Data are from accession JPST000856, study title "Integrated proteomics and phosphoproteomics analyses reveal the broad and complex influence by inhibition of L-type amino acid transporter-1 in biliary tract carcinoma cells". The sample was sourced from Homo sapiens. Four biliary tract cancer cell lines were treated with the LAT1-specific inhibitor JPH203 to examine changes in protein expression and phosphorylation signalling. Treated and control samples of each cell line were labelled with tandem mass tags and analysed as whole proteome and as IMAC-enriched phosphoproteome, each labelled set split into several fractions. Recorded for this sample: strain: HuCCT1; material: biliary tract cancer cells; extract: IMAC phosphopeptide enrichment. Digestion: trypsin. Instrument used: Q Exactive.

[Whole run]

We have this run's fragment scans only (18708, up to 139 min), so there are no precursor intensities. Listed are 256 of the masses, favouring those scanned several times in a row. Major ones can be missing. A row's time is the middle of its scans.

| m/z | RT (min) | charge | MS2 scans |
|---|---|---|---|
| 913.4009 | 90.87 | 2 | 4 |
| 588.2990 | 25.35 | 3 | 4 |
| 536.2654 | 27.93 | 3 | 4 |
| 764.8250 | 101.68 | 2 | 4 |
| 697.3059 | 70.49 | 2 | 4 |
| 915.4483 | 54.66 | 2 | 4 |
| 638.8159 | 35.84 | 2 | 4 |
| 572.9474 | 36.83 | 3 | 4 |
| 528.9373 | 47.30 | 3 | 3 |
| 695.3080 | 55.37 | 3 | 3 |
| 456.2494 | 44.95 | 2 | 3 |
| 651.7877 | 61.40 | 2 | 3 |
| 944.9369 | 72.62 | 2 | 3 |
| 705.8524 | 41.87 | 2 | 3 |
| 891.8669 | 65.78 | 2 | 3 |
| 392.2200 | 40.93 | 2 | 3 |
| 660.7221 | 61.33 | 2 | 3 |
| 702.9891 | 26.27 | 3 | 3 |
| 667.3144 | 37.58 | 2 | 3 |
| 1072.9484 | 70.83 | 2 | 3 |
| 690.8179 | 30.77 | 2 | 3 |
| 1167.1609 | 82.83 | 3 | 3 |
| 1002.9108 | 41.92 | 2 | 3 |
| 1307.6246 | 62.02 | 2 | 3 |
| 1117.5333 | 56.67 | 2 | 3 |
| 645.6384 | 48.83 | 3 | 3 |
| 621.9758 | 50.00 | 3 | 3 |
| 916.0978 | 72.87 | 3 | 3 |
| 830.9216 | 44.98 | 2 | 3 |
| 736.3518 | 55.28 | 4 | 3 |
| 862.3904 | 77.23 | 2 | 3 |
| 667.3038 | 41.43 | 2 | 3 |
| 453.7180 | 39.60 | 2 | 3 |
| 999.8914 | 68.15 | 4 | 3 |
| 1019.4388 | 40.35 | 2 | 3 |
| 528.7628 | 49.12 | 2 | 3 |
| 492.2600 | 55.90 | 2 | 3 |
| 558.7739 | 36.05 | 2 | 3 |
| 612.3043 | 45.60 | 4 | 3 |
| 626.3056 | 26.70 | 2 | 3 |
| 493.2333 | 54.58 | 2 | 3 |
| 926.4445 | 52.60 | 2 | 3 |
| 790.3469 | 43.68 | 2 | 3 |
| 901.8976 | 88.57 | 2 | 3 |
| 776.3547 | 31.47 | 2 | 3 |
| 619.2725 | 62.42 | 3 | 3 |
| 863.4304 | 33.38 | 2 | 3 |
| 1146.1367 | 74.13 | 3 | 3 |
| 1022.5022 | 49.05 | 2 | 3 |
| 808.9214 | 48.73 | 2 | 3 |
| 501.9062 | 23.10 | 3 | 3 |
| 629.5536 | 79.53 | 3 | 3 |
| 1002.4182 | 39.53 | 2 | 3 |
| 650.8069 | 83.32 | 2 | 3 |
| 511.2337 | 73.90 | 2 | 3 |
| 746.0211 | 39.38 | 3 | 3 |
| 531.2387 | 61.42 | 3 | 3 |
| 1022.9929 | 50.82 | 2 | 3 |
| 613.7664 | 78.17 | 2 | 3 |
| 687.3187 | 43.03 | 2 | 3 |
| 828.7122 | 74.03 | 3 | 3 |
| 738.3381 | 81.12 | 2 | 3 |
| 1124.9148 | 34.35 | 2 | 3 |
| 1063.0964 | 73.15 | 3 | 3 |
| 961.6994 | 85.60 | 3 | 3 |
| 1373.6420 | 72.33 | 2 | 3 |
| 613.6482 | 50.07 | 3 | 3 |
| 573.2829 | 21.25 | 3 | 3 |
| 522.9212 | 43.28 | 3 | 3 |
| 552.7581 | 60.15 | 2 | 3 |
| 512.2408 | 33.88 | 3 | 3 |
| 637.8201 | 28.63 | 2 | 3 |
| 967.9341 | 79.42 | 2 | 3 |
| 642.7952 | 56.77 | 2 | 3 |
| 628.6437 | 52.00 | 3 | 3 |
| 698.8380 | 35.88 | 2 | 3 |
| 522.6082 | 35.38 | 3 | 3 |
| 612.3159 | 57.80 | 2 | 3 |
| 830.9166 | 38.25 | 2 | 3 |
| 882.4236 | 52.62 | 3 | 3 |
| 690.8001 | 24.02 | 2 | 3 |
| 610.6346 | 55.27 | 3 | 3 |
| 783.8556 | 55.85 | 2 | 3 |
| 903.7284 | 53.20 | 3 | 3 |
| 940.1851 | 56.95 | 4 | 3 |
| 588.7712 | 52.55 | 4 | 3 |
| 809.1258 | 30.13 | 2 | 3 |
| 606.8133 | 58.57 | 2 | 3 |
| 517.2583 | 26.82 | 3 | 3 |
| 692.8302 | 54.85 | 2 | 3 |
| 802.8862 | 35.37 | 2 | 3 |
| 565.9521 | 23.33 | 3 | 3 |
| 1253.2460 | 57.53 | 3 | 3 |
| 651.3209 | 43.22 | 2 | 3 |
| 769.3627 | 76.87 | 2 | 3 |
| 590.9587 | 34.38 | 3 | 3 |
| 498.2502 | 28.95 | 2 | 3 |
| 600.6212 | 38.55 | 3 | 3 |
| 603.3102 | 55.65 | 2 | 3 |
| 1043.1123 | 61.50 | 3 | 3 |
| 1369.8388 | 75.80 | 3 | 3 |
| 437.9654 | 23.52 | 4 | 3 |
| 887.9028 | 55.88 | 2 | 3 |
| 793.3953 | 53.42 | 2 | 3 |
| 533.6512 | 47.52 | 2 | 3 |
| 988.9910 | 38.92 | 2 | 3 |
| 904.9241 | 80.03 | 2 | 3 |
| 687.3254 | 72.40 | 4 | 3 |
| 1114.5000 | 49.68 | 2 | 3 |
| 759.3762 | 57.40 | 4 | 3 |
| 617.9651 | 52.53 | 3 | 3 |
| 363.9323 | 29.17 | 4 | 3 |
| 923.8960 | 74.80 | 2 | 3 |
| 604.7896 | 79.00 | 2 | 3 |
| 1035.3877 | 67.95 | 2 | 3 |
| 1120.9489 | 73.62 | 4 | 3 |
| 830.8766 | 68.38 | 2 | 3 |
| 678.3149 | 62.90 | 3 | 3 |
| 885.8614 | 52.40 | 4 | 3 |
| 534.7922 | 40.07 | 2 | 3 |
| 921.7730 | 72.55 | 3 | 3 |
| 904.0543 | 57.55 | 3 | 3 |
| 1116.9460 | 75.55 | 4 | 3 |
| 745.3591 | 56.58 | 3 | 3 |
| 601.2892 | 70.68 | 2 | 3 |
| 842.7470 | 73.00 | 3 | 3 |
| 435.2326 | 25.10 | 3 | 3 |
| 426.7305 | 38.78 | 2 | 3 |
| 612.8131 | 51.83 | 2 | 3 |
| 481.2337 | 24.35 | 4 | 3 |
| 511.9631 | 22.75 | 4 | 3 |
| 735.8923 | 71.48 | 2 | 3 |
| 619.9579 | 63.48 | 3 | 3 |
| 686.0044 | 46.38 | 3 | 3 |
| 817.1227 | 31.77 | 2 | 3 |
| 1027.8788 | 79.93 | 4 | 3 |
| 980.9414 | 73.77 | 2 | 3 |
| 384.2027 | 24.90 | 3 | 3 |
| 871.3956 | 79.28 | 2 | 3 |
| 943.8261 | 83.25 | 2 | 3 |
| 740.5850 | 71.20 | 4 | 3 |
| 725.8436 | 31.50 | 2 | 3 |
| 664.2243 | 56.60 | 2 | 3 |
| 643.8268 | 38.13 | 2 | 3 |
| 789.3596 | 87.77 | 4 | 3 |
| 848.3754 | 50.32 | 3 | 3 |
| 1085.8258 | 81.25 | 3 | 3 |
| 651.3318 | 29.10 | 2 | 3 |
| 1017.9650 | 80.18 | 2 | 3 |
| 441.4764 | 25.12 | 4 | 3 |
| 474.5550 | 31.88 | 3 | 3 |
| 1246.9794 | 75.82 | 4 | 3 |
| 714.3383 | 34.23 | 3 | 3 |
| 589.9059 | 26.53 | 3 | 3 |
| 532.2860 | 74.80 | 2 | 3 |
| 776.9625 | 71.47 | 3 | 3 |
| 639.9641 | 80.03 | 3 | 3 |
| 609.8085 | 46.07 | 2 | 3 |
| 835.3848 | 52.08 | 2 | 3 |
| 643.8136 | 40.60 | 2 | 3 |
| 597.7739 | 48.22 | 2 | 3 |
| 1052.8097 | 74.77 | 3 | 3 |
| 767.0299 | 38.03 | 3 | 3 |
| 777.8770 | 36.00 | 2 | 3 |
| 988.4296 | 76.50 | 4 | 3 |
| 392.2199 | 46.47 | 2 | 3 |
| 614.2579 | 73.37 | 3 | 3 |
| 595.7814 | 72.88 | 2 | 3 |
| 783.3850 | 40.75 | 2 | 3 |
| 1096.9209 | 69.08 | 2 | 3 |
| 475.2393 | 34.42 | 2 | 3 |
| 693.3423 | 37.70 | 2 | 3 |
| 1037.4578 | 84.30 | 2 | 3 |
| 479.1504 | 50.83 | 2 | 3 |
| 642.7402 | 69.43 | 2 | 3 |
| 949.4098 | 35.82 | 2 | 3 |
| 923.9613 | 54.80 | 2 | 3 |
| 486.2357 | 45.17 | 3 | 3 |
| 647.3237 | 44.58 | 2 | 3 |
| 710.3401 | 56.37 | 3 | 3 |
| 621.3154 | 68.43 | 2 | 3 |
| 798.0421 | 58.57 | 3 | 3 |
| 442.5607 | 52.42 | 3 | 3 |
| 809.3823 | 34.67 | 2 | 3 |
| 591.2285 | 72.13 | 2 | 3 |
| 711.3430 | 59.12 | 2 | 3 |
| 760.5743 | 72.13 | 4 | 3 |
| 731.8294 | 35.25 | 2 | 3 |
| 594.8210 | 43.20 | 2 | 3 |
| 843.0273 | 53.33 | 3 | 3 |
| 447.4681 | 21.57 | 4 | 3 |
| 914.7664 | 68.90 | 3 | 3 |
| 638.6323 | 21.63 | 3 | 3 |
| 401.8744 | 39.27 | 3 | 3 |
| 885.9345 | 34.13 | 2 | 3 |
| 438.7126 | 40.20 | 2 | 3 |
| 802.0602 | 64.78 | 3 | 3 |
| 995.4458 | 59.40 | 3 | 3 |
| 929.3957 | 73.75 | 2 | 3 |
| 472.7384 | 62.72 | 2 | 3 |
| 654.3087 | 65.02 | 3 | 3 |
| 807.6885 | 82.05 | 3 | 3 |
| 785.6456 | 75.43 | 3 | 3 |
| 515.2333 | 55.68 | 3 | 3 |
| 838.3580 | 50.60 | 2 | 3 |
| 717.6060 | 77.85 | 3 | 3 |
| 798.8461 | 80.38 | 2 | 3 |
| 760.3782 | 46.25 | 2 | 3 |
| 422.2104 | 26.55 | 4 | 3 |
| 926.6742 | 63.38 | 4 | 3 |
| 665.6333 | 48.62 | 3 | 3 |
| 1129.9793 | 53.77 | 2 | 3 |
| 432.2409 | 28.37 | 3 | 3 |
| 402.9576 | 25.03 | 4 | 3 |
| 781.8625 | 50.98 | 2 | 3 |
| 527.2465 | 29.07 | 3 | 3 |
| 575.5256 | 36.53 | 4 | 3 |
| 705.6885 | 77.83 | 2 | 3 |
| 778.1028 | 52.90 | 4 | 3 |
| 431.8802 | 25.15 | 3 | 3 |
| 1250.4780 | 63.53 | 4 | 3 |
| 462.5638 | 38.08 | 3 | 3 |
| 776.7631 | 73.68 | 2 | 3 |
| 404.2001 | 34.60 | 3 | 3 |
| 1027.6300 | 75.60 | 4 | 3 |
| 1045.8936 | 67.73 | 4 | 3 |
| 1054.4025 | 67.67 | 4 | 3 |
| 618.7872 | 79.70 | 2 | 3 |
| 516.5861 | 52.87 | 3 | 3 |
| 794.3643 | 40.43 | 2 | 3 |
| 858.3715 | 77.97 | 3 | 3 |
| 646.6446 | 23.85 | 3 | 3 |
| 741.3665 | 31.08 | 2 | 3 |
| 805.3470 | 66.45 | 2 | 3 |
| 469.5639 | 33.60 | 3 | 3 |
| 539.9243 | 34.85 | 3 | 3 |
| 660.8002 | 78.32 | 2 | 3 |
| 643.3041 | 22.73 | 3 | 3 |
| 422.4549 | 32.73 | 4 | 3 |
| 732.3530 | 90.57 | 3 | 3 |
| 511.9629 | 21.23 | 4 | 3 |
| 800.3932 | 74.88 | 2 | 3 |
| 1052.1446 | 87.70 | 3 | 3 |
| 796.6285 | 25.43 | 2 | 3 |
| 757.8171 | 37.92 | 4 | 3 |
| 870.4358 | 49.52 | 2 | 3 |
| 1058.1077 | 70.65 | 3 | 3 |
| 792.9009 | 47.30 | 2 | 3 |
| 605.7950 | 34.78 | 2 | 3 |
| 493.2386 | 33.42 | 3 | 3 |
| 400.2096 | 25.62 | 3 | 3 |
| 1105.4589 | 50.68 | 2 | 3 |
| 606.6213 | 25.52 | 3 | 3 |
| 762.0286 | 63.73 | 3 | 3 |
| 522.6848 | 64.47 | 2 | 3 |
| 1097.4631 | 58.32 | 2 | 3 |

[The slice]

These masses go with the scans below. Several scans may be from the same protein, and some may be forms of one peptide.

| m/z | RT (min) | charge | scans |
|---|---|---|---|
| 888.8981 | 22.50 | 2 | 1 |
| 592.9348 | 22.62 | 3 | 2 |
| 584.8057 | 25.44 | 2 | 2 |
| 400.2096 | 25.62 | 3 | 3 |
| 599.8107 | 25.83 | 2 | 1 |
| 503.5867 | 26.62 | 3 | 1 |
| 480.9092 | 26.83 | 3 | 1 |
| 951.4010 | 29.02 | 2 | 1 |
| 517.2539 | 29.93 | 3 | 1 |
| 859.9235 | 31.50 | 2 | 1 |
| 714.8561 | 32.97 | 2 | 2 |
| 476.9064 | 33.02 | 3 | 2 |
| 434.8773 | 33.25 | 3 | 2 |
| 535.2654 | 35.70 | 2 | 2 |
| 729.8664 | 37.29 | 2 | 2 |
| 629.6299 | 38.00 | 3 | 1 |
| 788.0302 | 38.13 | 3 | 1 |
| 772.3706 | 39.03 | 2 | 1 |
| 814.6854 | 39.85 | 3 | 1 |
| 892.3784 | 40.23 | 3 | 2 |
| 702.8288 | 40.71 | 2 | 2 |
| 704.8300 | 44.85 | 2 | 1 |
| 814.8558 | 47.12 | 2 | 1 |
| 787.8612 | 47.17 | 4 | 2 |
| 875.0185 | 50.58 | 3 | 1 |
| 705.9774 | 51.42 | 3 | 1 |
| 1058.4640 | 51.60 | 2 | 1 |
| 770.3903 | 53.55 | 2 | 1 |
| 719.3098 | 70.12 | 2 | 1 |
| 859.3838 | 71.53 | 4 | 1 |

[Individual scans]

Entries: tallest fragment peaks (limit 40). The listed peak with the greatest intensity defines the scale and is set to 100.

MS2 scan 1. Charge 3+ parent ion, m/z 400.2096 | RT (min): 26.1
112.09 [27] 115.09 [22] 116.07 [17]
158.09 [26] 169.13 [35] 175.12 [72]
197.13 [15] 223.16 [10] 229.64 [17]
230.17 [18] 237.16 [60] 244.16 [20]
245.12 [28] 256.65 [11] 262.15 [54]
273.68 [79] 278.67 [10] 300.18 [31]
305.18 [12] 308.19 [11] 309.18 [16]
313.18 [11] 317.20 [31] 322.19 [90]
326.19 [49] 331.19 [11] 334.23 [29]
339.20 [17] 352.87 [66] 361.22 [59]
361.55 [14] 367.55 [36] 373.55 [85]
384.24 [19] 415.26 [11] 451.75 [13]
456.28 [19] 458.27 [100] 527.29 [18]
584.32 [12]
Best match: [TMT6plex]-SRTS[Phospho]PVSR (0.85); or [TMT6plex]-SRT[Phospho]SPVSR (0.10)
These differ only in where the modification sits.
Source protein: Serine/arginine repetitive matrix protein 2 (SRRM2, Q9UQ35)
Fragment ions, assuming the first: 458.27: y(4) | 322.19: b(4)-98^2 | 175.12: y(1) | 237.16: b(2)^2 | 361.22: y(3) | 262.15: y(2) | 367.55: prec-98^3 | 169.13: PV-28 internal | 317.20: b(1) | 245.12: y(2)-17 | 112.09: Imm-R-17 | 158.09: y(1)-17 | 456.28: b(2)-17 | 527.29: y(5)-98 | 230.17: cleaved tag | 229.64: y(4)^2 | 197.13: PV internal | 278.67: b(3)-18^2

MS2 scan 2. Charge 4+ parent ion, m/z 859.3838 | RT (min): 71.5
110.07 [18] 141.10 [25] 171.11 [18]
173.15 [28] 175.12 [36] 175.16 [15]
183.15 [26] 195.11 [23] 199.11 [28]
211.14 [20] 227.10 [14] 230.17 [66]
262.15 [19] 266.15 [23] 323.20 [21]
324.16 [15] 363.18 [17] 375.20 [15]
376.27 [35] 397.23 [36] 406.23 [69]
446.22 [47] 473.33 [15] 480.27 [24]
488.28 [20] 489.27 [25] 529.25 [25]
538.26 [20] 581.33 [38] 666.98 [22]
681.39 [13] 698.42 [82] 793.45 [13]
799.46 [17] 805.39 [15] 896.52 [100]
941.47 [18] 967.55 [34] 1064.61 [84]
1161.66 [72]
Best match: [TMT6plex]-SATRPS[Phospho]PS[Phospho]PERS[Phospho]S[Phospho]TGPEPPAPTPLLAER (0.15); or [TMT6plex]-SATRPS[Phospho]PS[Phospho]PERSS[Phospho]T[Phospho]GPEPPAPTPLLAER (0.10); or [TMT6plex]-SATRPS[Phospho]PS[Phospho]PERS[Phospho]ST[Phospho]GPEPPAPTPLLAER (0.10); or [TMT6plex]-S[Phospho]ATRPS[Phospho]PSPERS[Phospho]S[Phospho]TGPEPPAPTPLLAER (0.05)
These differ only in where the modification sits.
Source protein: Serine/arginine repetitive matrix protein 2 (SRRM2, Q9UQ35), if the peptide is right
Fragment ions, assuming the first: 896.52: y(8) | 1064.61: y(10) | 698.42: y(6) | 1161.66: y(11) | 406.23: b(6)-98^2 | 230.17: cleaved tag | 446.22: b(6)-18^2 | 581.33: y(11)^2 | 175.12: y(1) | 967.55: y(9) | 199.11: PT internal | 183.15: PL-28 internal | 266.15: PPA internal | 195.11: PP internal | 323.20: b(4)^2 | 211.14: PL internal | 538.26: b(8)-98^2 | 488.28: y(4) | 171.11: PT-28 internal | 799.46: y(7) | 324.16: PEP internal | 375.20: y(3) | 227.10: PE internal | 681.39: y(6)-17

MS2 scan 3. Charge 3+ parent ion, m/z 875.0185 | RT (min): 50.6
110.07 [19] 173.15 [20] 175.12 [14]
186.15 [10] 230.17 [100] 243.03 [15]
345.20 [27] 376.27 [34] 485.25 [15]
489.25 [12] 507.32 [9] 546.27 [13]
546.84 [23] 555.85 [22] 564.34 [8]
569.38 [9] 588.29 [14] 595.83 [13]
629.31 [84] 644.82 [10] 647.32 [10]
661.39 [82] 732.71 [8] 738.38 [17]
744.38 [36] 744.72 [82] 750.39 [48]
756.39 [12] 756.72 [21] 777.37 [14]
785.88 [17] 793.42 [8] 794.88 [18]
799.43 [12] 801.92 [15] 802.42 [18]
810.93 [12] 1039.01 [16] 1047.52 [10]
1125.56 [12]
Best match: [TMT6plex]-DGSGTPS[Phospho]RHS[Phospho]LS[Phospho]GSS[Phospho]PGMK[TMT6plex] (0.30); or [TMT6plex]-DGSGTPS[Phospho]RHSLS[Phospho]GS[Phospho]S[Phospho]PGMK[TMT6plex] (0.25); or [TMT6plex]-DGSGTPS[Phospho]RHS[Phospho]LSGS[Phospho]S[Phospho]PGMK[TMT6plex] (0.20); or [TMT6plex]-DGSGTPS[Phospho]RHS[Phospho]LS[Phospho]GS[Phospho]SPGMK[TMT6plex] (0.05)
These differ only in where the modification sits.
Source protein: Serine/arginine repetitive matrix protein 2 (SRRM2, Q9UQ35), if the peptide is right
Fragment ions, assuming the first: 230.17: cleaved tag | 629.31: b(5)-18 | 661.39: y(4) | 376.27: y(1) | 345.20: b(1) | 110.07: Imm-H | 485.25: b(8)-98^2 | 546.27: b(4) | 489.25: b(3) | 647.32: b(5) | 507.32: y(2) | 564.34: y(3)

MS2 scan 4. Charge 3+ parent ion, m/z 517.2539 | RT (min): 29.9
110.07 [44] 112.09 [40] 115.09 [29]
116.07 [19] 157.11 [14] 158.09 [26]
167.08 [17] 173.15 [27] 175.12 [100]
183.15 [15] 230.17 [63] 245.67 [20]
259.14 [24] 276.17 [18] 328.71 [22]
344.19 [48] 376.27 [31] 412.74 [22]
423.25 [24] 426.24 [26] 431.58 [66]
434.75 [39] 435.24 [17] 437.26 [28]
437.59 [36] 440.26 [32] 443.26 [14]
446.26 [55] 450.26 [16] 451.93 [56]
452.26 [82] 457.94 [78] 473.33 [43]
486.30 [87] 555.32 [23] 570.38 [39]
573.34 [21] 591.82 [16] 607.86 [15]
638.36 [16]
Best match: [TMT6plex]-S[Phospho]RSRT[Phospho]SPITR (0.35); or [TMT6plex]-S[Phospho]RSRTS[Phospho]PITR (0.20); or [TMT6plex]-SRSRT[Phospho]S[Phospho]PITR (0.20); or [TMT6plex]-SRS[Phospho]RT[Phospho]SPITR (0.10)
These differ only in where the modification sits.
Source protein: Serine/arginine repetitive matrix protein 2 (SRRM2, Q9UQ35)
Fragment ions, assuming the first: 175.12: y(1) | 486.30: y(4) | 230.17: cleaved tag | 112.09: Imm-R-17 | 158.09: y(1)-17 | 259.14: y(2)-17 | 555.32: y(5)-18 | 573.34: y(5) | 276.17: y(2) | 450.26: y(8)-98^2 | 157.11: y(1)-18

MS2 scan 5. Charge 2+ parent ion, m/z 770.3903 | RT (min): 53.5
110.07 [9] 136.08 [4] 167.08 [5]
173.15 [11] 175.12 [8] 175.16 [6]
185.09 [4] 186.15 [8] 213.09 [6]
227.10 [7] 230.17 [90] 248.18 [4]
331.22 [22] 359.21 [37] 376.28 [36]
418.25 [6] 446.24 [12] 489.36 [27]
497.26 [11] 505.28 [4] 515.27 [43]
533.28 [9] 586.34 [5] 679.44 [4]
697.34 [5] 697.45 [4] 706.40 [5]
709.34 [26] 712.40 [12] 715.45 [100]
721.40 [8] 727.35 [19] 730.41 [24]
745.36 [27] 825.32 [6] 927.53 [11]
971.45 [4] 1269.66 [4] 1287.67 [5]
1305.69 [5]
Best match: [TMT6plex]-ESS[Phospho]PDPELK[TMT6plex] (0.99)
Source protein: Serine/arginine repetitive matrix protein 2 (SRRM2, Q9UQ35)
Fragment ions: 715.45: y(4) | 230.17: cleaved tag | 515.27: b(3)-98 | 359.21: b(1) | 376.28: y(1) | 489.36: y(2) | 331.22: a(1) | 727.35: b(5)-98 | 446.24: b(2) | 927.53: y(6) | 721.40: prec-98^2 | 227.10: PE internal | 213.09: PD internal | 418.25: a(2) | 825.32: b(5) | 185.09: PD-28 internal | 697.45: y(4)-18

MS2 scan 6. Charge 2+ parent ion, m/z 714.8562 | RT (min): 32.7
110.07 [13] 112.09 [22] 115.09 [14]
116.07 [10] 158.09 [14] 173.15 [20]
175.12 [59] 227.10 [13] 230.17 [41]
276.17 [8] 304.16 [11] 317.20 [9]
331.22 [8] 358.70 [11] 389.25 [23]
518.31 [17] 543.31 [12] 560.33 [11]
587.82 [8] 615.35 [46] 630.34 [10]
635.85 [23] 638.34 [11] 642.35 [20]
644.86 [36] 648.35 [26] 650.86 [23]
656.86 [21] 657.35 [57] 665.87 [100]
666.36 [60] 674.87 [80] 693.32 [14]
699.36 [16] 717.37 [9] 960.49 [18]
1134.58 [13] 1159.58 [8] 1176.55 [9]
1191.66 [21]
Best match: [TMT6plex]-SSRSS[Phospho]PELTR (0.98)
Source protein: Serine/arginine repetitive matrix protein 2 (SRRM2, Q9UQ35)
Fragment ions: 665.87: prec-98^2 | 175.12: y(1) | 615.35: y(5) | 230.17: cleaved tag | 389.25: y(3) | 112.09: Imm-R-17 | 158.09: y(1)-17 | 543.31: b(3)-17 | 358.70: b(5)-98^2 | 560.33: b(3) | 630.34: b(4)-17 | 317.20: b(1) | 276.17: y(2)

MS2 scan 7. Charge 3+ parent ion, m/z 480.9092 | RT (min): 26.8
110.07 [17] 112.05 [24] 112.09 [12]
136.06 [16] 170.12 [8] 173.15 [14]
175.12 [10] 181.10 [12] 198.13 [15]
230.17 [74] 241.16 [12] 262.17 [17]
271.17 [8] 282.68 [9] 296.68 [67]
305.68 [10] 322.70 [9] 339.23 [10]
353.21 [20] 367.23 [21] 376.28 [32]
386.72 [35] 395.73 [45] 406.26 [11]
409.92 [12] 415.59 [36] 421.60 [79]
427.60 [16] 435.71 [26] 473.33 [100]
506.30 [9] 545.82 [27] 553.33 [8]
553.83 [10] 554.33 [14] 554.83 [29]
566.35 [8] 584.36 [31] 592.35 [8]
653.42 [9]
Best match: [TMT6plex]-HRS[Phospho]PT[Phospho]PK[TMT6plex] (0.99)
Source protein: Serine/arginine repetitive matrix protein 2 (SRRM2, Q9UQ35)
Fragment ions: 473.33: y(2) | 230.17: cleaved tag | 296.68: b(3)-98^2 | 376.28: y(1) | 435.71: b(5)-98^2 | 367.23: b(1) | 262.17: b(2)^2 | 110.07: Imm-H | 112.09: Imm-R-17 | 339.23: a(1) | 653.42: y(4)-98 | 506.30: b(2)-17 | 592.35: b(3)-98

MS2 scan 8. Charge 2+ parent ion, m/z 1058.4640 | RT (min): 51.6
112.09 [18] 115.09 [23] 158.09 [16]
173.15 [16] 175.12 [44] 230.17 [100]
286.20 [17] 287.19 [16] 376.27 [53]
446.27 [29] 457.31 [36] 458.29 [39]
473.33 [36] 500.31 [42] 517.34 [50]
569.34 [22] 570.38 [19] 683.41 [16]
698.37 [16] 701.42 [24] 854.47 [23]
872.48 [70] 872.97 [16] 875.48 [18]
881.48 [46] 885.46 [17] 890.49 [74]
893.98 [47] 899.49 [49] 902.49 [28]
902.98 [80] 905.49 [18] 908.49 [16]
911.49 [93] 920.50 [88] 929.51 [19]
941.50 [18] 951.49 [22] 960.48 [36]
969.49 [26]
Best match: [TMT6plex]-GGRS[Phospho]RSS[Phospho]S[Phospho]PVTELASR (0.35); or [TMT6plex]-GGRSRS[Phospho]S[Phospho]S[Phospho]PVTELASR (0.35); or [TMT6plex]-GGRS[Phospho]RS[Phospho]SS[Phospho]PVTELASR (0.10)
These differ only in where the modification sits.
Source protein: Serine/arginine repetitive matrix protein 2 (SRRM2, Q9UQ35), if the peptide is right
Fragment ions, assuming the first: 230.17: cleaved tag | 872.48: y(8) | 175.12: y(1) | 500.31: b(3) | 446.27: y(4) | 854.47: y(8)-18 | 569.34: b(4)-98 | 941.50: y(9)-98 | 112.09: Imm-R-17 | 158.09: y(1)-17 | 287.19: b(1)

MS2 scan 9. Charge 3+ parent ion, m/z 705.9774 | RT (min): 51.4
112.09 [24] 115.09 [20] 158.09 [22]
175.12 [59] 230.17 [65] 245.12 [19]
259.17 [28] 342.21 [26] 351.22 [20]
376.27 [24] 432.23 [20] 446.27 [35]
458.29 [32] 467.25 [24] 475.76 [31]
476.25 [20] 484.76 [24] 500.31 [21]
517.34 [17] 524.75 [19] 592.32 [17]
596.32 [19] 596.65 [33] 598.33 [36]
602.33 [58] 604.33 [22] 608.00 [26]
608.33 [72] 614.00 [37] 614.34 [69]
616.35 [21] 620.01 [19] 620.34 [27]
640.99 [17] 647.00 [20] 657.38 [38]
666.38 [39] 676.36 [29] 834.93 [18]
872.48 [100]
Best match: [TMT6plex]-GGRS[Phospho]RSS[Phospho]S[Phospho]PVTELASR (0.25); or [TMT6plex]-GGRSRS[Phospho]S[Phospho]S[Phospho]PVTELASR (0.25); or [TMT6plex]-GGRS[Phospho]RS[Phospho]SS[Phospho]PVTELASR (0.25)
These differ only in where the modification sits.
Source protein: Serine/arginine repetitive matrix protein 2 (SRRM2, Q9UQ35), if the peptide is right
Fragment ions, assuming the first: 872.48: y(8) | 230.17: cleaved tag | 175.12: y(1) | 446.27: y(4) | 676.36: y(6) | 112.09: Imm-R-17 | 158.09: y(1)-17 | 500.31: b(3) | 245.12: y(2)-17

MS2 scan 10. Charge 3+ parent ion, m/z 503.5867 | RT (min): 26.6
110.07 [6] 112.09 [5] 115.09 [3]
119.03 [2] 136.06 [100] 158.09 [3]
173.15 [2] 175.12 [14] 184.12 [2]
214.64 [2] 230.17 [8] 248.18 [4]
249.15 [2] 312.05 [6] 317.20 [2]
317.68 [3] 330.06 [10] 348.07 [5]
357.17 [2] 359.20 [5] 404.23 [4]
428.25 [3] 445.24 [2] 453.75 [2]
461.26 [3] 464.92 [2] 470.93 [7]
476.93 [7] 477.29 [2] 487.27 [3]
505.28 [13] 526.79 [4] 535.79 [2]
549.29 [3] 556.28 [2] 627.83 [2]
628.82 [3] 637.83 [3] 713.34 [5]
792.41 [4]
Best match: [TMT6plex]-SSTPPRQS[Phospho]PSR (0.98)
Source protein: Serine/arginine repetitive matrix protein 2 (SRRM2, Q9UQ35)
Fragment ions: 175.12: y(1) | 505.28: b(3) | 230.17: cleaved tag | 470.93: prec-98^3 | 112.09: Imm-R-17 | 359.20: y(3) | 404.23: b(2) | 526.79: b(8)-98^2 | 428.25: b(6)^2 | 487.27: b(3)-18 | 158.09: y(1)-17 | 477.29: a(3) | 317.20: b(1) | 453.75: y(8)-98^2 | 556.28: y(5)-98

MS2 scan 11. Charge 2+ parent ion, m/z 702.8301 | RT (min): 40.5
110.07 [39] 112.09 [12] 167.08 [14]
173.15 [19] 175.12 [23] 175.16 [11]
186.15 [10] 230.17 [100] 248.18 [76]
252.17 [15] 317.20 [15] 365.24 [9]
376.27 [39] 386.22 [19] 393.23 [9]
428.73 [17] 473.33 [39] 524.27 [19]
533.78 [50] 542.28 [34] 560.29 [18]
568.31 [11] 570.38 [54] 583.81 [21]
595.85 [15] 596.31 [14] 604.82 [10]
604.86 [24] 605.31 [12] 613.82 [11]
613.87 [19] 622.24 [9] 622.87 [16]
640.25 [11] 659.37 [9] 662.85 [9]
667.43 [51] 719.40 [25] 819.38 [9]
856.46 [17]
Best match: [TMT6plex]-SS[Phospho]SS[Phospho]PPPK[TMT6plex] (0.65); or [TMT6plex]-SSS[Phospho]S[Phospho]PPPK[TMT6plex] (0.20); or [TMT6plex]-SS[Phospho]S[Phospho]SPPPK[TMT6plex] (0.10)
These differ only in where the modification sits.
Source protein: Serine/arginine repetitive matrix protein 2 (SRRM2, Q9UQ35)
Fragment ions, assuming the first: 230.17: cleaved tag | 570.38: y(3) | 667.43: y(4) | 376.27: y(1) | 473.33: y(2) | 386.22: b(2)-98 | 317.20: b(1) | 640.25: b(4)-98

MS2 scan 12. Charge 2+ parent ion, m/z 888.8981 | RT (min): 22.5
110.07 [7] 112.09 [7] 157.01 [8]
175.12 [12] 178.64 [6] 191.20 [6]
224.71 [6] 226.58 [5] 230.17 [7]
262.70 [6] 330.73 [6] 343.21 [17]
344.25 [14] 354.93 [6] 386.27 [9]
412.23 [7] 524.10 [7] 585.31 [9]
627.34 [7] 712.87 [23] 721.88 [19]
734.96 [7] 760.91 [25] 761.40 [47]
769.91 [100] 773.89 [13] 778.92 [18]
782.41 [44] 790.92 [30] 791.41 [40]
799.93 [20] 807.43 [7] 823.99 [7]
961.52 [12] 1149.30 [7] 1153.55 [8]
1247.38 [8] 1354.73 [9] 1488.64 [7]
Best match: [TMT6plex]-RGGSGYHS[Phospho]RS[Phospho]PAR (0.85)
Source protein: Serine/arginine repetitive matrix protein 2 (SRRM2, Q9UQ35)
Fragment ions: 343.21: y(3) | 175.12: y(1) | 585.31: b(9)-98^2 | 386.27: b(1) | 110.07: Imm-H | 112.09: Imm-R-17 | 807.43: b(6) | 412.23: y(4)-98 | 627.34: b(5)-17 | 230.17: cleaved tag

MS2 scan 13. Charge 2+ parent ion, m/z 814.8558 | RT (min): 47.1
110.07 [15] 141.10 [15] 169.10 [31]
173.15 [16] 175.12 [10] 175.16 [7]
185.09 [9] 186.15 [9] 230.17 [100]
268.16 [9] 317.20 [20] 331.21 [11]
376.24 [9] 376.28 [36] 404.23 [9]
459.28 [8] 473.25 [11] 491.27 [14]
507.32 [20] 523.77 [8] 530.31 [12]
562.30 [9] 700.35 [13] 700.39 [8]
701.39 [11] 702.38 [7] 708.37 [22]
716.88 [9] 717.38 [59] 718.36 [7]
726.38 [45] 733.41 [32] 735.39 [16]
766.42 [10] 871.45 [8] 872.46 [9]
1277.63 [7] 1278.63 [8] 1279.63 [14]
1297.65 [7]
Best match: [TMT6plex]-SSSAS[Phospho]S[Phospho]PEMK[TMT6plex] (0.99)
Source protein: Serine/arginine repetitive matrix protein 2 (SRRM2, Q9UQ35)
Fragment ions: 230.17: cleaved tag | 376.28: y(1) | 733.41: y(4) | 317.20: b(1) | 507.32: y(2) | 491.27: b(3) | 473.25: b(3)-18 | 404.23: b(2) | 562.30: b(4) | 376.24: a(2)

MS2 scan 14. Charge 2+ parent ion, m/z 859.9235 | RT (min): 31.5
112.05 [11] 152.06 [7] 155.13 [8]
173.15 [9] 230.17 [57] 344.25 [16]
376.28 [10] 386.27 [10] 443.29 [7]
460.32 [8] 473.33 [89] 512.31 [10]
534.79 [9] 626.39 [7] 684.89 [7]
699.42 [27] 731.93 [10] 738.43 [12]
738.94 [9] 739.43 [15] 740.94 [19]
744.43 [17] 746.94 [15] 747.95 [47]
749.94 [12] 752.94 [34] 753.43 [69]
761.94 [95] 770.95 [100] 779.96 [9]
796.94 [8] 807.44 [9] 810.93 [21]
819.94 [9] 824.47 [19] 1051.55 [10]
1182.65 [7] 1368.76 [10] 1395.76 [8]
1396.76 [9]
Best match: [TMT6plex]-RGS[Phospho]RS[Phospho]SPEPK[TMT6plex] (0.45); or [TMT6plex]-RGS[Phospho]RSS[Phospho]PEPK[TMT6plex] (0.40); or [TMT6plex]-RGSRS[Phospho]S[Phospho]PEPK[TMT6plex] (0.15)
These differ only in where the modification sits.
Source protein: Serine/arginine repetitive matrix protein 2 (SRRM2, Q9UQ35)
Fragment ions, assuming the first: 473.33: y(2) | 230.17: cleaved tag | 699.42: y(4) | 810.93: prec-98^2 | 512.31: b(3)-98 | 386.27: b(1) | 376.28: y(1) | 443.29: b(2)

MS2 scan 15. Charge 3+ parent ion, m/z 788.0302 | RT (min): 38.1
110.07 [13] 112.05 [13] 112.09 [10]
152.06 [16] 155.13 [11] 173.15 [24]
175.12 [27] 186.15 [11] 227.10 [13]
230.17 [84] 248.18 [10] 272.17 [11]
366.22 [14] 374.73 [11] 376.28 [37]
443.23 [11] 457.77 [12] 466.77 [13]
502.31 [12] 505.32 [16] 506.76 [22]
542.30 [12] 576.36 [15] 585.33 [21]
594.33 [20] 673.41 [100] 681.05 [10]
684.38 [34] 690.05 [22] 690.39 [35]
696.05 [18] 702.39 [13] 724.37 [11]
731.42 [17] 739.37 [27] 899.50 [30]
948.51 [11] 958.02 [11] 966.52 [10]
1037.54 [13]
Best match: [TMT6plex]-HRRS[Phospho]PS[Phospho]VSS[Phospho]PEPAEK[TMT6plex] (0.45); or [TMT6plex]-HRRS[Phospho]PSVS[Phospho]S[Phospho]PEPAEK[TMT6plex] (0.40); or [TMT6plex]-HRRS[Phospho]PS[Phospho]VS[Phospho]SPEPAEK[TMT6plex] (0.10)
These differ only in where the modification sits.
Source protein: Serine/arginine repetitive matrix protein 2 (SRRM2, Q9UQ35)
Fragment ions, assuming the first: 673.41: y(4) | 230.17: cleaved tag | 376.28: y(1) | 899.50: y(6) | 506.76: b(6)-98^2 | 505.32: y(2) | 576.36: y(3) | 110.07: Imm-H | 374.73: b(4)-98^2 | 112.09: Imm-R-17

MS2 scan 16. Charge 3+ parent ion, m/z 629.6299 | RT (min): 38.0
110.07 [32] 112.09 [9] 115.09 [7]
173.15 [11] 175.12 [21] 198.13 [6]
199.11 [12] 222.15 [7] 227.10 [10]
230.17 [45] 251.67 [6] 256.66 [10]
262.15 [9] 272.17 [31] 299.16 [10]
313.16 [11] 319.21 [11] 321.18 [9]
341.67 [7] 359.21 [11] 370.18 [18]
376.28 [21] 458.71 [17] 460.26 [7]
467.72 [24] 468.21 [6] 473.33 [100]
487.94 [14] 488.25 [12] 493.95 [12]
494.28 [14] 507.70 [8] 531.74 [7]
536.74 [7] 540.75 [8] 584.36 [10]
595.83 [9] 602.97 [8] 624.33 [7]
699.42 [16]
Best match: [TMT6plex]-GRS[Phospho]EC[Carbamidomethyl]DSSPEPK[TMT6plex] (0.98)
Source protein: Serine/arginine repetitive matrix protein 2 (SRRM2, Q9UQ35)
Fragment ions: 473.33: y(2) | 230.17: cleaved tag | 376.28: y(1) | 458.71: b(6)-98^2 | 699.42: y(4) | 256.66: b(3)-98^2 | 584.36: y(3)-18 | 112.09: Imm-R-17 | 321.18: b(4)-98^2 | 507.70: b(6)^2 | 222.15: b(2)^2

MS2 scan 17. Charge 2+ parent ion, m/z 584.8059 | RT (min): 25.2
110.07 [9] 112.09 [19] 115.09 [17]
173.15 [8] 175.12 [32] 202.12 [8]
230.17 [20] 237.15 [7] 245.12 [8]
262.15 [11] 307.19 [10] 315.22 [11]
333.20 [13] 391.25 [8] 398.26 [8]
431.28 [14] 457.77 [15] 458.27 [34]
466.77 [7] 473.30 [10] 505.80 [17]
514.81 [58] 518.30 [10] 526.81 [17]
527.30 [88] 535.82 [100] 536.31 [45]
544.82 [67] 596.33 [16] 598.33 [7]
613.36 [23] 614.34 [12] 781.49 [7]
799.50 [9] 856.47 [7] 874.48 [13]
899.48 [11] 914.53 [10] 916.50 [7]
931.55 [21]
Best match: [TMT6plex]-SRAS[Phospho]PVSR (0.99)
Source protein: Serine/arginine repetitive matrix protein 2 (SRRM2, Q9UQ35)
Fragment ions: 535.82: prec-98^2 | 527.30: y(5)-98 | 458.27: y(4) | 175.12: y(1) | 613.36: b(4)-98 | 230.17: cleaved tag | 112.09: Imm-R-17 | 262.15: y(2) | 307.19: b(4)-98^2 | 473.30: b(2) | 245.12: y(2)-17 | 598.33: y(6)-98

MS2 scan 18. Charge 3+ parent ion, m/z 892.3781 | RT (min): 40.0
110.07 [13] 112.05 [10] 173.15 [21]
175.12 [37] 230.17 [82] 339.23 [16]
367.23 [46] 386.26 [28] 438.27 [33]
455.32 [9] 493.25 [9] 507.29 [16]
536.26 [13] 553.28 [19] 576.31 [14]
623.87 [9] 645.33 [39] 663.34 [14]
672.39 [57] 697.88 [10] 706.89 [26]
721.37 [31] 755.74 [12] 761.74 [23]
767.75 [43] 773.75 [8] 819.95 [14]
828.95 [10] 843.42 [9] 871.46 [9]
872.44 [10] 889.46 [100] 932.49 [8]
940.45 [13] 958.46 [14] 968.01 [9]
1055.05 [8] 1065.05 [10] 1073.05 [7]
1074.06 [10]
Best match: [TMT6plex]-HAS[Phospho]S[Phospho]S[Phospho]PES[Phospho]PK[TMT6plex]PAPAPGSHR (0.99)
Source protein: Serine/arginine repetitive matrix protein 2 (SRRM2, Q9UQ35)
Fragment ions: 889.46: y(9) | 230.17: cleaved tag | 672.39: y(11)^2 | 367.23: b(1) | 175.12: y(1) | 438.27: b(2) | 721.37: y(7) | 553.28: y(5) | 507.29: b(3)-98 | 339.23: a(1) | 819.95: y(14)-98^2 | 110.07: Imm-H | 536.26: y(5)-17 | 872.44: y(9)-17 | 871.46: y(9)-18 | 455.32: PK[TMT6plex] internal | 623.87: y(10)^2

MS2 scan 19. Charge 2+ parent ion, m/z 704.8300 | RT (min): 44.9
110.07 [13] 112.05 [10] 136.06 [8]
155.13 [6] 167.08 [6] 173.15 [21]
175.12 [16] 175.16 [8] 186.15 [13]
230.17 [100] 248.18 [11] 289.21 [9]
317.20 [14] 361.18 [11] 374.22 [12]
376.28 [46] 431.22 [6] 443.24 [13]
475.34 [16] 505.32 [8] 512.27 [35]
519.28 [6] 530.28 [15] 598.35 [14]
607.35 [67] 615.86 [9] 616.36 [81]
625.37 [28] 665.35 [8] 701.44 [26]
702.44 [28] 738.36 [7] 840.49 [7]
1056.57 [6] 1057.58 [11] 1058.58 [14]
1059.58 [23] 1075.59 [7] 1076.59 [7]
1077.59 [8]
Best match: [TMT6plex]-SGS[Phospho]S[Phospho]PEVK[TMT6plex] (0.99)
Source protein: Serine/arginine repetitive matrix protein 2 (SRRM2, Q9UQ35)
Fragment ions: 230.17: cleaved tag | 376.28: y(1) | 701.44: y(4) | 475.34: y(2) | 317.20: b(1) | 443.24: b(3)-98 | 374.22: b(2) | 289.21: a(1)

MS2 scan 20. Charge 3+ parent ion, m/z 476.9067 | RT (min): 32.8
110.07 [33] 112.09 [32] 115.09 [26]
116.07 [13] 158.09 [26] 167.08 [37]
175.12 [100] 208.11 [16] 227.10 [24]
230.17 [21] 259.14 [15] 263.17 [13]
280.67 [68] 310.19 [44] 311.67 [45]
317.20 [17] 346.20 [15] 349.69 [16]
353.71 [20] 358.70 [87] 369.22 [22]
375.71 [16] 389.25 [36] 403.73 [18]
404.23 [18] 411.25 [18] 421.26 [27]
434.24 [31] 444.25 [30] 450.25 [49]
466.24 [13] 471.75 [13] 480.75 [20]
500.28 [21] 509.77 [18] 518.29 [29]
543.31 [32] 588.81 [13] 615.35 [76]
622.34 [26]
The same neutral mass as scan 6, in a different charge state and at about the same time. Shared peaks include that scan's b(1), y(1), y(3) and y(5).
Best match: [TMT6plex]-SSRSS[Phospho]PELTR (0.85); or [TMT6plex]-SSRS[Phospho]SPELTR (0.15)
These differ only in where the modification sits.
Source protein: Serine/arginine repetitive matrix protein 2 (SRRM2, Q9UQ35)
Fragment ions, assuming the first: 175.12: y(1) | 358.70: b(5)-98^2 | 615.35: y(5) | 280.67: b(3)^2 | 389.25: y(3) | 112.09: Imm-R-17 | 543.31: b(3)-17 | 444.25: prec-98^3 | 518.29: y(4) | 158.09: y(1)-17 | 227.10: PE internal | 230.17: cleaved tag | 500.28: y(4)-18 | 404.23: b(2) | 317.20: b(1) | 259.14: y(2)-17 | 471.75: b(7)-98^2

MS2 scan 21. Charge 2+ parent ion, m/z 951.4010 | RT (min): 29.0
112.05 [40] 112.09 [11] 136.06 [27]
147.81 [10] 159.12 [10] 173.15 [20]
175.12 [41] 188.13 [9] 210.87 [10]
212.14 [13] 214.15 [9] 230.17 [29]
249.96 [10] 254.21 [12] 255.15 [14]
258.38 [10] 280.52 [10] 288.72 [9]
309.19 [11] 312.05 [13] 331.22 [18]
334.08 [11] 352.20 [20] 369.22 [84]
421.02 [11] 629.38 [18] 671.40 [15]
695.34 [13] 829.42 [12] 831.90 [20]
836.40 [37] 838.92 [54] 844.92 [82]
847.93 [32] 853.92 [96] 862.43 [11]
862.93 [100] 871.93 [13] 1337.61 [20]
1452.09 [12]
Best match: [TMT6plex]-TPSRHS[Phospho]C[Carbamidomethyl]SGSS[Phospho]PPR (0.30); or [TMT6plex]-TPSRHSC[Carbamidomethyl]S[Phospho]GSS[Phospho]PPR (0.25); or [TMT6plex]-TPSRHSC[Carbamidomethyl]SGS[Phospho]S[Phospho]PPR (0.20)
These differ only in where the modification sits.
Source protein: Serine/arginine repetitive matrix protein 2 (SRRM2, Q9UQ35), if the peptide is right
Fragment ions, assuming the first: 369.22: y(3) | 175.12: y(1) | 230.17: cleaved tag | 352.20: y(3)-17 | 331.22: b(1) | 671.40: b(4) | 255.15: y(2)-17 | 112.09: Imm-R-17

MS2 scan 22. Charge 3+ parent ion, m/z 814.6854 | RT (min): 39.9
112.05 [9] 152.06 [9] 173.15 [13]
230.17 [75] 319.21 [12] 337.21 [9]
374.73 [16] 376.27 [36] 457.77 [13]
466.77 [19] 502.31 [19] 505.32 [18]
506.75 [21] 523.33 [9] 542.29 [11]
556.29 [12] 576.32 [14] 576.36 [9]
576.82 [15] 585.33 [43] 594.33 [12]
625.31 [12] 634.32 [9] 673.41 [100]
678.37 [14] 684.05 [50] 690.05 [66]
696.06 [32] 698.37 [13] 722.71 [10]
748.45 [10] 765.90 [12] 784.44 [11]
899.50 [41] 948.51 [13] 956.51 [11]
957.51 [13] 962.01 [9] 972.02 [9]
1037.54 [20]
Best match: [TMT6plex]-HRRS[Phospho]PS[Phospho]VS[Phospho]S[Phospho]PEPAEK[TMT6plex] (0.98)
Source protein: Serine/arginine repetitive matrix protein 2 (SRRM2, Q9UQ35)
Fragment ions: 673.41: y(4) | 230.17: cleaved tag | 899.50: y(6) | 376.27: y(1) | 506.75: b(6)-98^2 | 505.32: y(2) | 374.73: b(4)-98^2 | 556.29: b(7)-98^2 | 784.44: y(5)-18 | 748.45: b(4)-98 | 337.21: y(4)^2 | 523.33: b(2) | 576.36: y(3)

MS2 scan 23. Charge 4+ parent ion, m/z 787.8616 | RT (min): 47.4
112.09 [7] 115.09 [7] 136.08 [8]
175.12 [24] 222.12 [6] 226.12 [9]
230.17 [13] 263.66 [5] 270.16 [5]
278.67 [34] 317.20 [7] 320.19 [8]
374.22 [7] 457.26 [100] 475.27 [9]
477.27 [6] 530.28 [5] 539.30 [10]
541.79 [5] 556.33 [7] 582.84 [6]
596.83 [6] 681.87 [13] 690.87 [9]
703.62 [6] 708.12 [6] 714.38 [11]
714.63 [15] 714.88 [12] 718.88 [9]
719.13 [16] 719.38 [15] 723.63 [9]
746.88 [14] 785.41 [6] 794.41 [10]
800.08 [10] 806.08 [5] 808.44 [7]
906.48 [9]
Best match: [TMT6plex]-SGT[Phospho]PPRQGSITS[Phospho]PQANEQSVT[Phospho]PQRR (0.50); or [TMT6plex]-SGTPPRQGS[Phospho]ITS[Phospho]PQANEQSVT[Phospho]PQRR (0.20)
These differ only in where the modification sits.
Source protein: Serine/arginine repetitive matrix protein 2 (SRRM2, Q9UQ35), if the peptide is right
Fragment ions, assuming the first: 457.26: b(3)-98 | 278.67: y(4)^2 | 175.12: y(1) | 746.88: y(13)-98^2 | 230.17: cleaved tag | 539.30: y(4)-17 | 226.12: PQ internal | 320.19: y(5)-98^2 | 317.20: b(1) | 374.22: b(2) | 556.33: y(4) | 112.09: Imm-R-17 | 477.27: y(8)-98^2 | 596.83: b(10)-98^2 | 541.79: y(9)-98^2 | 270.16: y(4)-17^2

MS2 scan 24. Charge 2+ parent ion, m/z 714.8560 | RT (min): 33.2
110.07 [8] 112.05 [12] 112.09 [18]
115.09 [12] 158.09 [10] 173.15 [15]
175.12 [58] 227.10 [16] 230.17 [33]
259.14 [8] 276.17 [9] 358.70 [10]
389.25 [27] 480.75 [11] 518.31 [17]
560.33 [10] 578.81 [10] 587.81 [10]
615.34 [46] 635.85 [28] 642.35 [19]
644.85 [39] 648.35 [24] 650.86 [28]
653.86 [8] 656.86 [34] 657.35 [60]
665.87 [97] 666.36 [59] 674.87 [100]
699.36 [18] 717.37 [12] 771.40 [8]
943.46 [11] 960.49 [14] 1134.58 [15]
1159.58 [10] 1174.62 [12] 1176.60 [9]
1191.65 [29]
Same precursor as scan 6. Recurring here: scan 6's b(3), y(1), y(2), y(3) and y(5).
Best match: [TMT6plex]-SSRSS[Phospho]PELTR (0.90); or [TMT6plex]-SSRS[Phospho]SPELTR (0.10)
These differ only in where the modification sits.
Source protein: Serine/arginine repetitive matrix protein 2 (SRRM2, Q9UQ35)
Fragment ions, assuming the first: 665.87: prec-98^2 | 175.12: y(1) | 615.34: y(5) | 230.17: cleaved tag | 389.25: y(3) | 112.09: Imm-R-17 | 578.81: b(9)-98^2 | 158.09: y(1)-17 | 560.33: b(3) | 358.70: b(5)-98^2 | 276.17: y(2) | 771.40: y(7)-98 | 259.14: y(2)-17

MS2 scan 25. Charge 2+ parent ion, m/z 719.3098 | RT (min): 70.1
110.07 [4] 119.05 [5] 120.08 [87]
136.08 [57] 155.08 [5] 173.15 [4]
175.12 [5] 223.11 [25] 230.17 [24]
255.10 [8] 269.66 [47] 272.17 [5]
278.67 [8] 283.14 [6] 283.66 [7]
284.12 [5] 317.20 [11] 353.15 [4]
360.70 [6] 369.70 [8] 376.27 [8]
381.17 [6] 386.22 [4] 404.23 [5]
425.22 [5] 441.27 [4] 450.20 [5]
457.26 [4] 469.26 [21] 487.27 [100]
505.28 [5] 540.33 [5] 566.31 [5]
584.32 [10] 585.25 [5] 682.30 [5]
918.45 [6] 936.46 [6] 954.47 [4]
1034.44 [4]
Best match: [TMT6plex]-SST[Phospho]PPGESYFG (0.95)
Source protein: Serine/arginine repetitive matrix protein 2 (SRRM2, Q9UQ35)
Fragment ions: 487.27: b(3)-98 | 120.08: Imm-F | 136.08: Imm-Y | 223.11: y(2) | 230.17: cleaved tag | 317.20: b(1) | 584.32: b(4)-98 | 381.17: PPGE internal | 404.23: b(2) | 682.30: b(4) | 155.08: PG internal | 284.12: PGE internal | 585.25: b(3) | 1034.44: b(8)-18 | 386.22: b(2)-18 | 954.47: b(8)-98

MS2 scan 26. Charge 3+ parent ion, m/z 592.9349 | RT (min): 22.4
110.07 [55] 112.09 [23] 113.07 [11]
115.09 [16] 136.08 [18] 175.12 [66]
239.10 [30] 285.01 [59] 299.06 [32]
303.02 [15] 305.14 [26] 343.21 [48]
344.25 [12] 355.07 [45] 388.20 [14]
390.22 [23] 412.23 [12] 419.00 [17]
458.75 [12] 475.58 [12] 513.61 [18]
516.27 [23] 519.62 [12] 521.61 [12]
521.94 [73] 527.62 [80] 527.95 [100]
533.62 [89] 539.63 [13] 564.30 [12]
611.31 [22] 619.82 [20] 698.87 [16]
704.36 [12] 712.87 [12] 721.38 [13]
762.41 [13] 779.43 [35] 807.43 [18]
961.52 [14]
The same neutral mass as scan 12, at another charge and at about the same time. Recurring here: that scan's b(6), y(1) and y(3).
Best match: [TMT6plex]-RGGSGYHS[Phospho]RS[Phospho]PAR (0.80); or [TMT6plex]-RGGS[Phospho]GYHSRS[Phospho]PAR (0.05)
These differ only in where the modification sits.
Source protein: Serine/arginine repetitive matrix protein 2 (SRRM2, Q9UQ35)
Fragment ions, assuming the first: 175.12: y(1) | 110.07: Imm-H | 343.21: y(3) | 779.43: a(6) | 112.09: Imm-R-17 | 136.08: Imm-Y | 807.43: b(6) | 412.23: y(4)-98

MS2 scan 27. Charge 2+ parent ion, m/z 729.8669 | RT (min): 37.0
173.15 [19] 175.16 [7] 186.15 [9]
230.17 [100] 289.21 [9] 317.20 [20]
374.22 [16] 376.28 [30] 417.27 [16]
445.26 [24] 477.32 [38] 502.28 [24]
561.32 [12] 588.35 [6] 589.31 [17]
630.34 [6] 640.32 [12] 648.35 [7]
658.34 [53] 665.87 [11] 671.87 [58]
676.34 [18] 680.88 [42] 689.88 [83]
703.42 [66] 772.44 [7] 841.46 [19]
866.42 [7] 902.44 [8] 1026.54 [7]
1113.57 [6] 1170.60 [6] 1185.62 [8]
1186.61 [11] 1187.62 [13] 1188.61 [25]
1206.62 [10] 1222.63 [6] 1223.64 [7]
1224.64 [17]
Best match: [TMT6plex]-SGAGSS[Phospho]PETK[TMT6plex] (0.98)
Source protein: Serine/arginine repetitive matrix protein 2 (SRRM2, Q9UQ35)
Fragment ions: 230.17: cleaved tag | 703.42: y(4) | 658.34: b(6)-98 | 680.88: prec-98^2 | 477.32: y(2) | 376.28: y(1) | 502.28: b(4) | 445.26: b(3) | 317.20: b(1) | 589.31: b(5) | 417.27: a(3) | 374.22: b(2) | 561.32: a(5) | 289.21: a(1) | 772.44: y(5)-98 | 588.35: y(3)-18

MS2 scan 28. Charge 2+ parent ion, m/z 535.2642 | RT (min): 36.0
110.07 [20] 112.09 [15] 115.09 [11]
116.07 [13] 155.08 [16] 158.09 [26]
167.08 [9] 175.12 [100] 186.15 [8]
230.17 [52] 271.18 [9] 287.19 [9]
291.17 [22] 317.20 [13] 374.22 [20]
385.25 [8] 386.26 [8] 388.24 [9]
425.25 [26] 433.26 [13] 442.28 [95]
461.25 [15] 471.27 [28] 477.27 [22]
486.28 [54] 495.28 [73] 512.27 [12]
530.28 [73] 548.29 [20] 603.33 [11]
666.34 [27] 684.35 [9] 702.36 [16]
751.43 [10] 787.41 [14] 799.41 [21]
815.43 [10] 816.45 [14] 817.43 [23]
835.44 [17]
Best match: [TMT6plex]-SGSS[Phospho]PGLR (0.98)
Source protein: Serine/arginine repetitive matrix protein 2 (SRRM2, Q9UQ35)
Fragment ions: 175.12: y(1) | 442.28: y(4) | 530.28: b(4)-98 | 486.28: prec-98^2 | 230.17: cleaved tag | 425.25: y(4)-17 | 158.09: y(1)-17 | 374.22: b(2) | 155.08: PG internal | 461.25: b(3) | 112.09: Imm-R-17 | 433.26: a(3) | 317.20: b(1) | 271.18: y(2)-17 | 684.35: b(6)-98

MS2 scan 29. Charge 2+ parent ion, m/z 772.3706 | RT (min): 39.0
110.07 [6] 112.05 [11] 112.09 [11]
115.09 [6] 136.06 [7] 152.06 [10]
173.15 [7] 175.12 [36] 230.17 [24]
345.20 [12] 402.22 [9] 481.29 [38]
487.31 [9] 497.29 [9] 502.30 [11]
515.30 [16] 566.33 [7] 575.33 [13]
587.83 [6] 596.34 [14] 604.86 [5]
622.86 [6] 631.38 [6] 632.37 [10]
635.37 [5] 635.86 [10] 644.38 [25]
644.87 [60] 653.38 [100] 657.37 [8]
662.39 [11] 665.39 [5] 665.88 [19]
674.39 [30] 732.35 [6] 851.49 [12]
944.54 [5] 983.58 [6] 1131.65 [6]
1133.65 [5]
Best match: [TMT6plex]-DGLPRT[Phospho]PS[Phospho]RR (0.99)
Source protein: Serine/arginine repetitive matrix protein 2 (SRRM2, Q9UQ35)
Fragment ions: 175.12: y(1) | 230.17: cleaved tag | 515.30: b(3) | 851.49: b(6)-98 | 345.20: b(1) | 112.09: Imm-R-17 | 487.31: a(3) | 402.22: b(2) | 497.29: b(3)-18

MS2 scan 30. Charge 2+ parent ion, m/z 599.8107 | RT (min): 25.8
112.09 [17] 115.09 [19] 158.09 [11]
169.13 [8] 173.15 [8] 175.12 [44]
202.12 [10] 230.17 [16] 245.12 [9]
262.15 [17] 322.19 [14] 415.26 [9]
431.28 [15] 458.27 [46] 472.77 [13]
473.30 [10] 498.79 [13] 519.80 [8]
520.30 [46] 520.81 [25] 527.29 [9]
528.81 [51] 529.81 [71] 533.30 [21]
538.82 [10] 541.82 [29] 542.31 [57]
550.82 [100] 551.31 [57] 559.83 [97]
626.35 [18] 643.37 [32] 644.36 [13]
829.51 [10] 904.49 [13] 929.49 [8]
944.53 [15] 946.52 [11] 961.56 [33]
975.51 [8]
Same neutral mass as scan 1, at another charge and at about the same time. The peaks in common include that scan's y(1), y(2) and y(4).
Best match: [TMT6plex]-SRTS[Phospho]PVSR (0.98)
Source protein: Serine/arginine repetitive matrix protein 2 (SRRM2, Q9UQ35)
Fragment ions: 550.82: prec-98^2 | 458.27: y(4) | 175.12: y(1) | 643.37: b(4)-98 | 112.09: Imm-R-17 | 262.15: y(2) | 230.17: cleaved tag | 322.19: b(4)-98^2 | 158.09: y(1)-17 | 473.30: b(2) | 527.29: y(5)-98 | 245.12: y(2)-17

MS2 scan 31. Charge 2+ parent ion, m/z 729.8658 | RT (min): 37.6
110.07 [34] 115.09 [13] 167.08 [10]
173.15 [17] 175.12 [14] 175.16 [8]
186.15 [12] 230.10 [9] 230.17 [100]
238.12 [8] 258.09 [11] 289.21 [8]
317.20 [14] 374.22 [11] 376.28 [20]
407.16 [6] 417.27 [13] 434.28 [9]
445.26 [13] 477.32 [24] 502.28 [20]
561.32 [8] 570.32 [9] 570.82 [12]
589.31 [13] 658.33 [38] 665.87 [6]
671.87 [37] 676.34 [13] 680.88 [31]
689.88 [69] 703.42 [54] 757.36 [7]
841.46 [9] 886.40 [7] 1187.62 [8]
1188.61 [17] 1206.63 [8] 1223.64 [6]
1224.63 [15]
The same precursor as scan 27. Recurring here: scan 27's b(1), b(2), b(3), b(4), b(5), y(1), y(2) and y(4).
Best match: [TMT6plex]-SGAGSS[Phospho]PETK[TMT6plex] (0.98)
Source protein: Serine/arginine repetitive matrix protein 2 (SRRM2, Q9UQ35)
Fragment ions: 230.17: cleaved tag | 703.42: y(4) | 658.33: b(6)-98 | 680.88: prec-98^2 | 477.32: y(2) | 376.28: y(1) | 502.28: b(4) | 317.20: b(1) | 417.27: a(3) | 589.31: b(5) | 445.26: b(3) | 374.22: b(2) | 289.21: a(1) | 561.32: a(5)

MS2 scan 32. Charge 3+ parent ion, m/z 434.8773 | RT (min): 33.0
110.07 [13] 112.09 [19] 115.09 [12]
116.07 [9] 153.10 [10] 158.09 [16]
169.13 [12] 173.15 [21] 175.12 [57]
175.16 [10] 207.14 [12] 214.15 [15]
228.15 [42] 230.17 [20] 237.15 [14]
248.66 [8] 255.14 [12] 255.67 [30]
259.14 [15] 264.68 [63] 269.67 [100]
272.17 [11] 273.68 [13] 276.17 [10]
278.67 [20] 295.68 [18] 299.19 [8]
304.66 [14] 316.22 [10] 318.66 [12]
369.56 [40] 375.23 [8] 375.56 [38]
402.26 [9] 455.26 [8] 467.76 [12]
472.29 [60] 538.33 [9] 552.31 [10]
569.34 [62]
Best match: [TMT6plex]-S[Phospho]RT[Phospho]PPVTR (0.99)
Source protein: Serine/arginine repetitive matrix protein 2 (SRRM2, Q9UQ35)
Fragment ions: 569.34: y(5) | 472.29: y(4) | 175.12: y(1) | 228.15: b(2)-98^2 | 230.17: cleaved tag | 112.09: Imm-R-17 | 158.09: y(1)-17 | 259.14: y(2)-17 | 318.66: b(3)-98^2 | 552.31: y(5)-17 | 276.17: y(2) | 375.23: y(3) | 455.26: y(4)-17

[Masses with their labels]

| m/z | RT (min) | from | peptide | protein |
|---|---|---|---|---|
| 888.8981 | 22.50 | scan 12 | [TMT6plex]-RGGSGYHS[Phospho]RS[Phospho]PAR | SRRM2 |
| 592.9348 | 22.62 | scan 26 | [TMT6plex]-RGGSGYHS[Phospho]RS[Phospho]PAR (site uncertain) | SRRM2 |
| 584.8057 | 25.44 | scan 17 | [TMT6plex]-SRAS[Phospho]PVSR | SRRM2 |
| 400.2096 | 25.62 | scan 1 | [TMT6plex]-SRTS[Phospho]PVSR (site uncertain) | SRRM2 |
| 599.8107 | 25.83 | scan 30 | [TMT6plex]-SRTS[Phospho]PVSR | SRRM2 |
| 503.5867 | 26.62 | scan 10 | [TMT6plex]-SSTPPRQS[Phospho]PSR | SRRM2 |
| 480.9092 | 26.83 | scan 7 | [TMT6plex]-HRS[Phospho]PT[Phospho]PK[TMT6plex] | SRRM2 |
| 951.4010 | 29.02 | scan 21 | [TMT6plex]-TPSRHS[Phospho]C[Carbamidomethyl]SGSS[Phospho]PPR (only a guess) | SRRM2, if the peptide is right |
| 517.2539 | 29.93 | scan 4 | [TMT6plex]-S[Phospho]RSRT[Phospho]SPITR (site uncertain) | SRRM2 |
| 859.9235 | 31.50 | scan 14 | [TMT6plex]-RGS[Phospho]RS[Phospho]SPEPK[TMT6plex] (site uncertain) | SRRM2 |
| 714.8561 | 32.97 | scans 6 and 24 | [TMT6plex]-SSRSS[Phospho]PELTR | SRRM2 |
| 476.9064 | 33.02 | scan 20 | [TMT6plex]-SSRSS[Phospho]PELTR (site uncertain) | SRRM2 |
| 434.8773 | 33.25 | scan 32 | [TMT6plex]-S[Phospho]RT[Phospho]PPVTR | SRRM2 |
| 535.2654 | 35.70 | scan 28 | [TMT6plex]-SGSS[Phospho]PGLR | SRRM2 |
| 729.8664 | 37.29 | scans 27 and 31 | [TMT6plex]-SGAGSS[Phospho]PETK[TMT6plex] | SRRM2 |
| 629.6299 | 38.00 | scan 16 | [TMT6plex]-GRS[Phospho]EC[Carbamidomethyl]DSSPEPK[TMT6plex] | SRRM2 |
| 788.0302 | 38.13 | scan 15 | [TMT6plex]-HRRS[Phospho]PS[Phospho]VSS[Phospho]PEPAEK[TMT6plex] (site uncertain) | SRRM2 |
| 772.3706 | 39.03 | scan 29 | [TMT6plex]-DGLPRT[Phospho]PS[Phospho]RR | SRRM2 |
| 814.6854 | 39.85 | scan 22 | [TMT6plex]-HRRS[Phospho]PS[Phospho]VS[Phospho]S[Phospho]PEPAEK[TMT6plex] | SRRM2 |
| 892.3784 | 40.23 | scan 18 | [TMT6plex]-HAS[Phospho]S[Phospho]S[Phospho]PES[Phospho]PK[TMT6plex]PAPAPGSHR | SRRM2 |
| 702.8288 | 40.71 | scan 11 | [TMT6plex]-SS[Phospho]SS[Phospho]PPPK[TMT6plex] (site uncertain) | SRRM2 |
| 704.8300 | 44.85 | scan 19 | [TMT6plex]-SGS[Phospho]S[Phospho]PEVK[TMT6plex] | SRRM2 |
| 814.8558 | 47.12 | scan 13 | [TMT6plex]-SSSAS[Phospho]S[Phospho]PEMK[TMT6plex] | SRRM2 |
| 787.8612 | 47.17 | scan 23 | [TMT6plex]-SGT[Phospho]PPRQGSITS[Phospho]PQANEQSVT[Phospho]PQRR (only a guess) | SRRM2, if the peptide is right |
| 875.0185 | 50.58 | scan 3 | [TMT6plex]-DGSGTPS[Phospho]RHS[Phospho]LS[Phospho]GSS[Phospho]PGMK[TMT6plex] (only a guess) | SRRM2, if the peptide is right |
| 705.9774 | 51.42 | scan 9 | [TMT6plex]-GGRS[Phospho]RSS[Phospho]S[Phospho]PVTELASR (only a guess) | SRRM2, if the peptide is right |
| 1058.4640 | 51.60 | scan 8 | [TMT6plex]-GGRS[Phospho]RSS[Phospho]S[Phospho]PVTELASR (only a guess) | SRRM2, if the peptide is right |
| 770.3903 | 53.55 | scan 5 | [TMT6plex]-ESS[Phospho]PDPELK[TMT6plex] | SRRM2 |
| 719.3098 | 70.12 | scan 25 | [TMT6plex]-SST[Phospho]PPGESYFG | SRRM2 |
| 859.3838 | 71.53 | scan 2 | [TMT6plex]-SATRPS[Phospho]PS[Phospho]PERS[Phospho]S[Phospho]TGPEPPAPTPLLAER (only a guess) | SRRM2, if the peptide is right |

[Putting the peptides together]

- Scans 1, 4, 5, 6, 7, 10, 11, 12, 13, 14, 15, 16, 17, 18, 19, 20, 22, 24, 25, 26, 27, 28, 29, 30, 31 and 32: 20 peptides of Serine/arginine repetitive matrix protein 2 (SRRM2, Q9UQ35). These scans cover residues 229-235, 433-451, 817-824, 874-882, 901-911, 1041-1051, 1214-1223, 1419-1438, 1441-1448, 1476-1487, 1598-1605, 1670-1679, 1690-1699, 1724-1738, 1815-1827, 1890-1897, 1913-1920, 1925-1932 and 1970-1979 of its 2752 residues. Scans 2, 3, 8, 9, 21 and 23 may belong here too.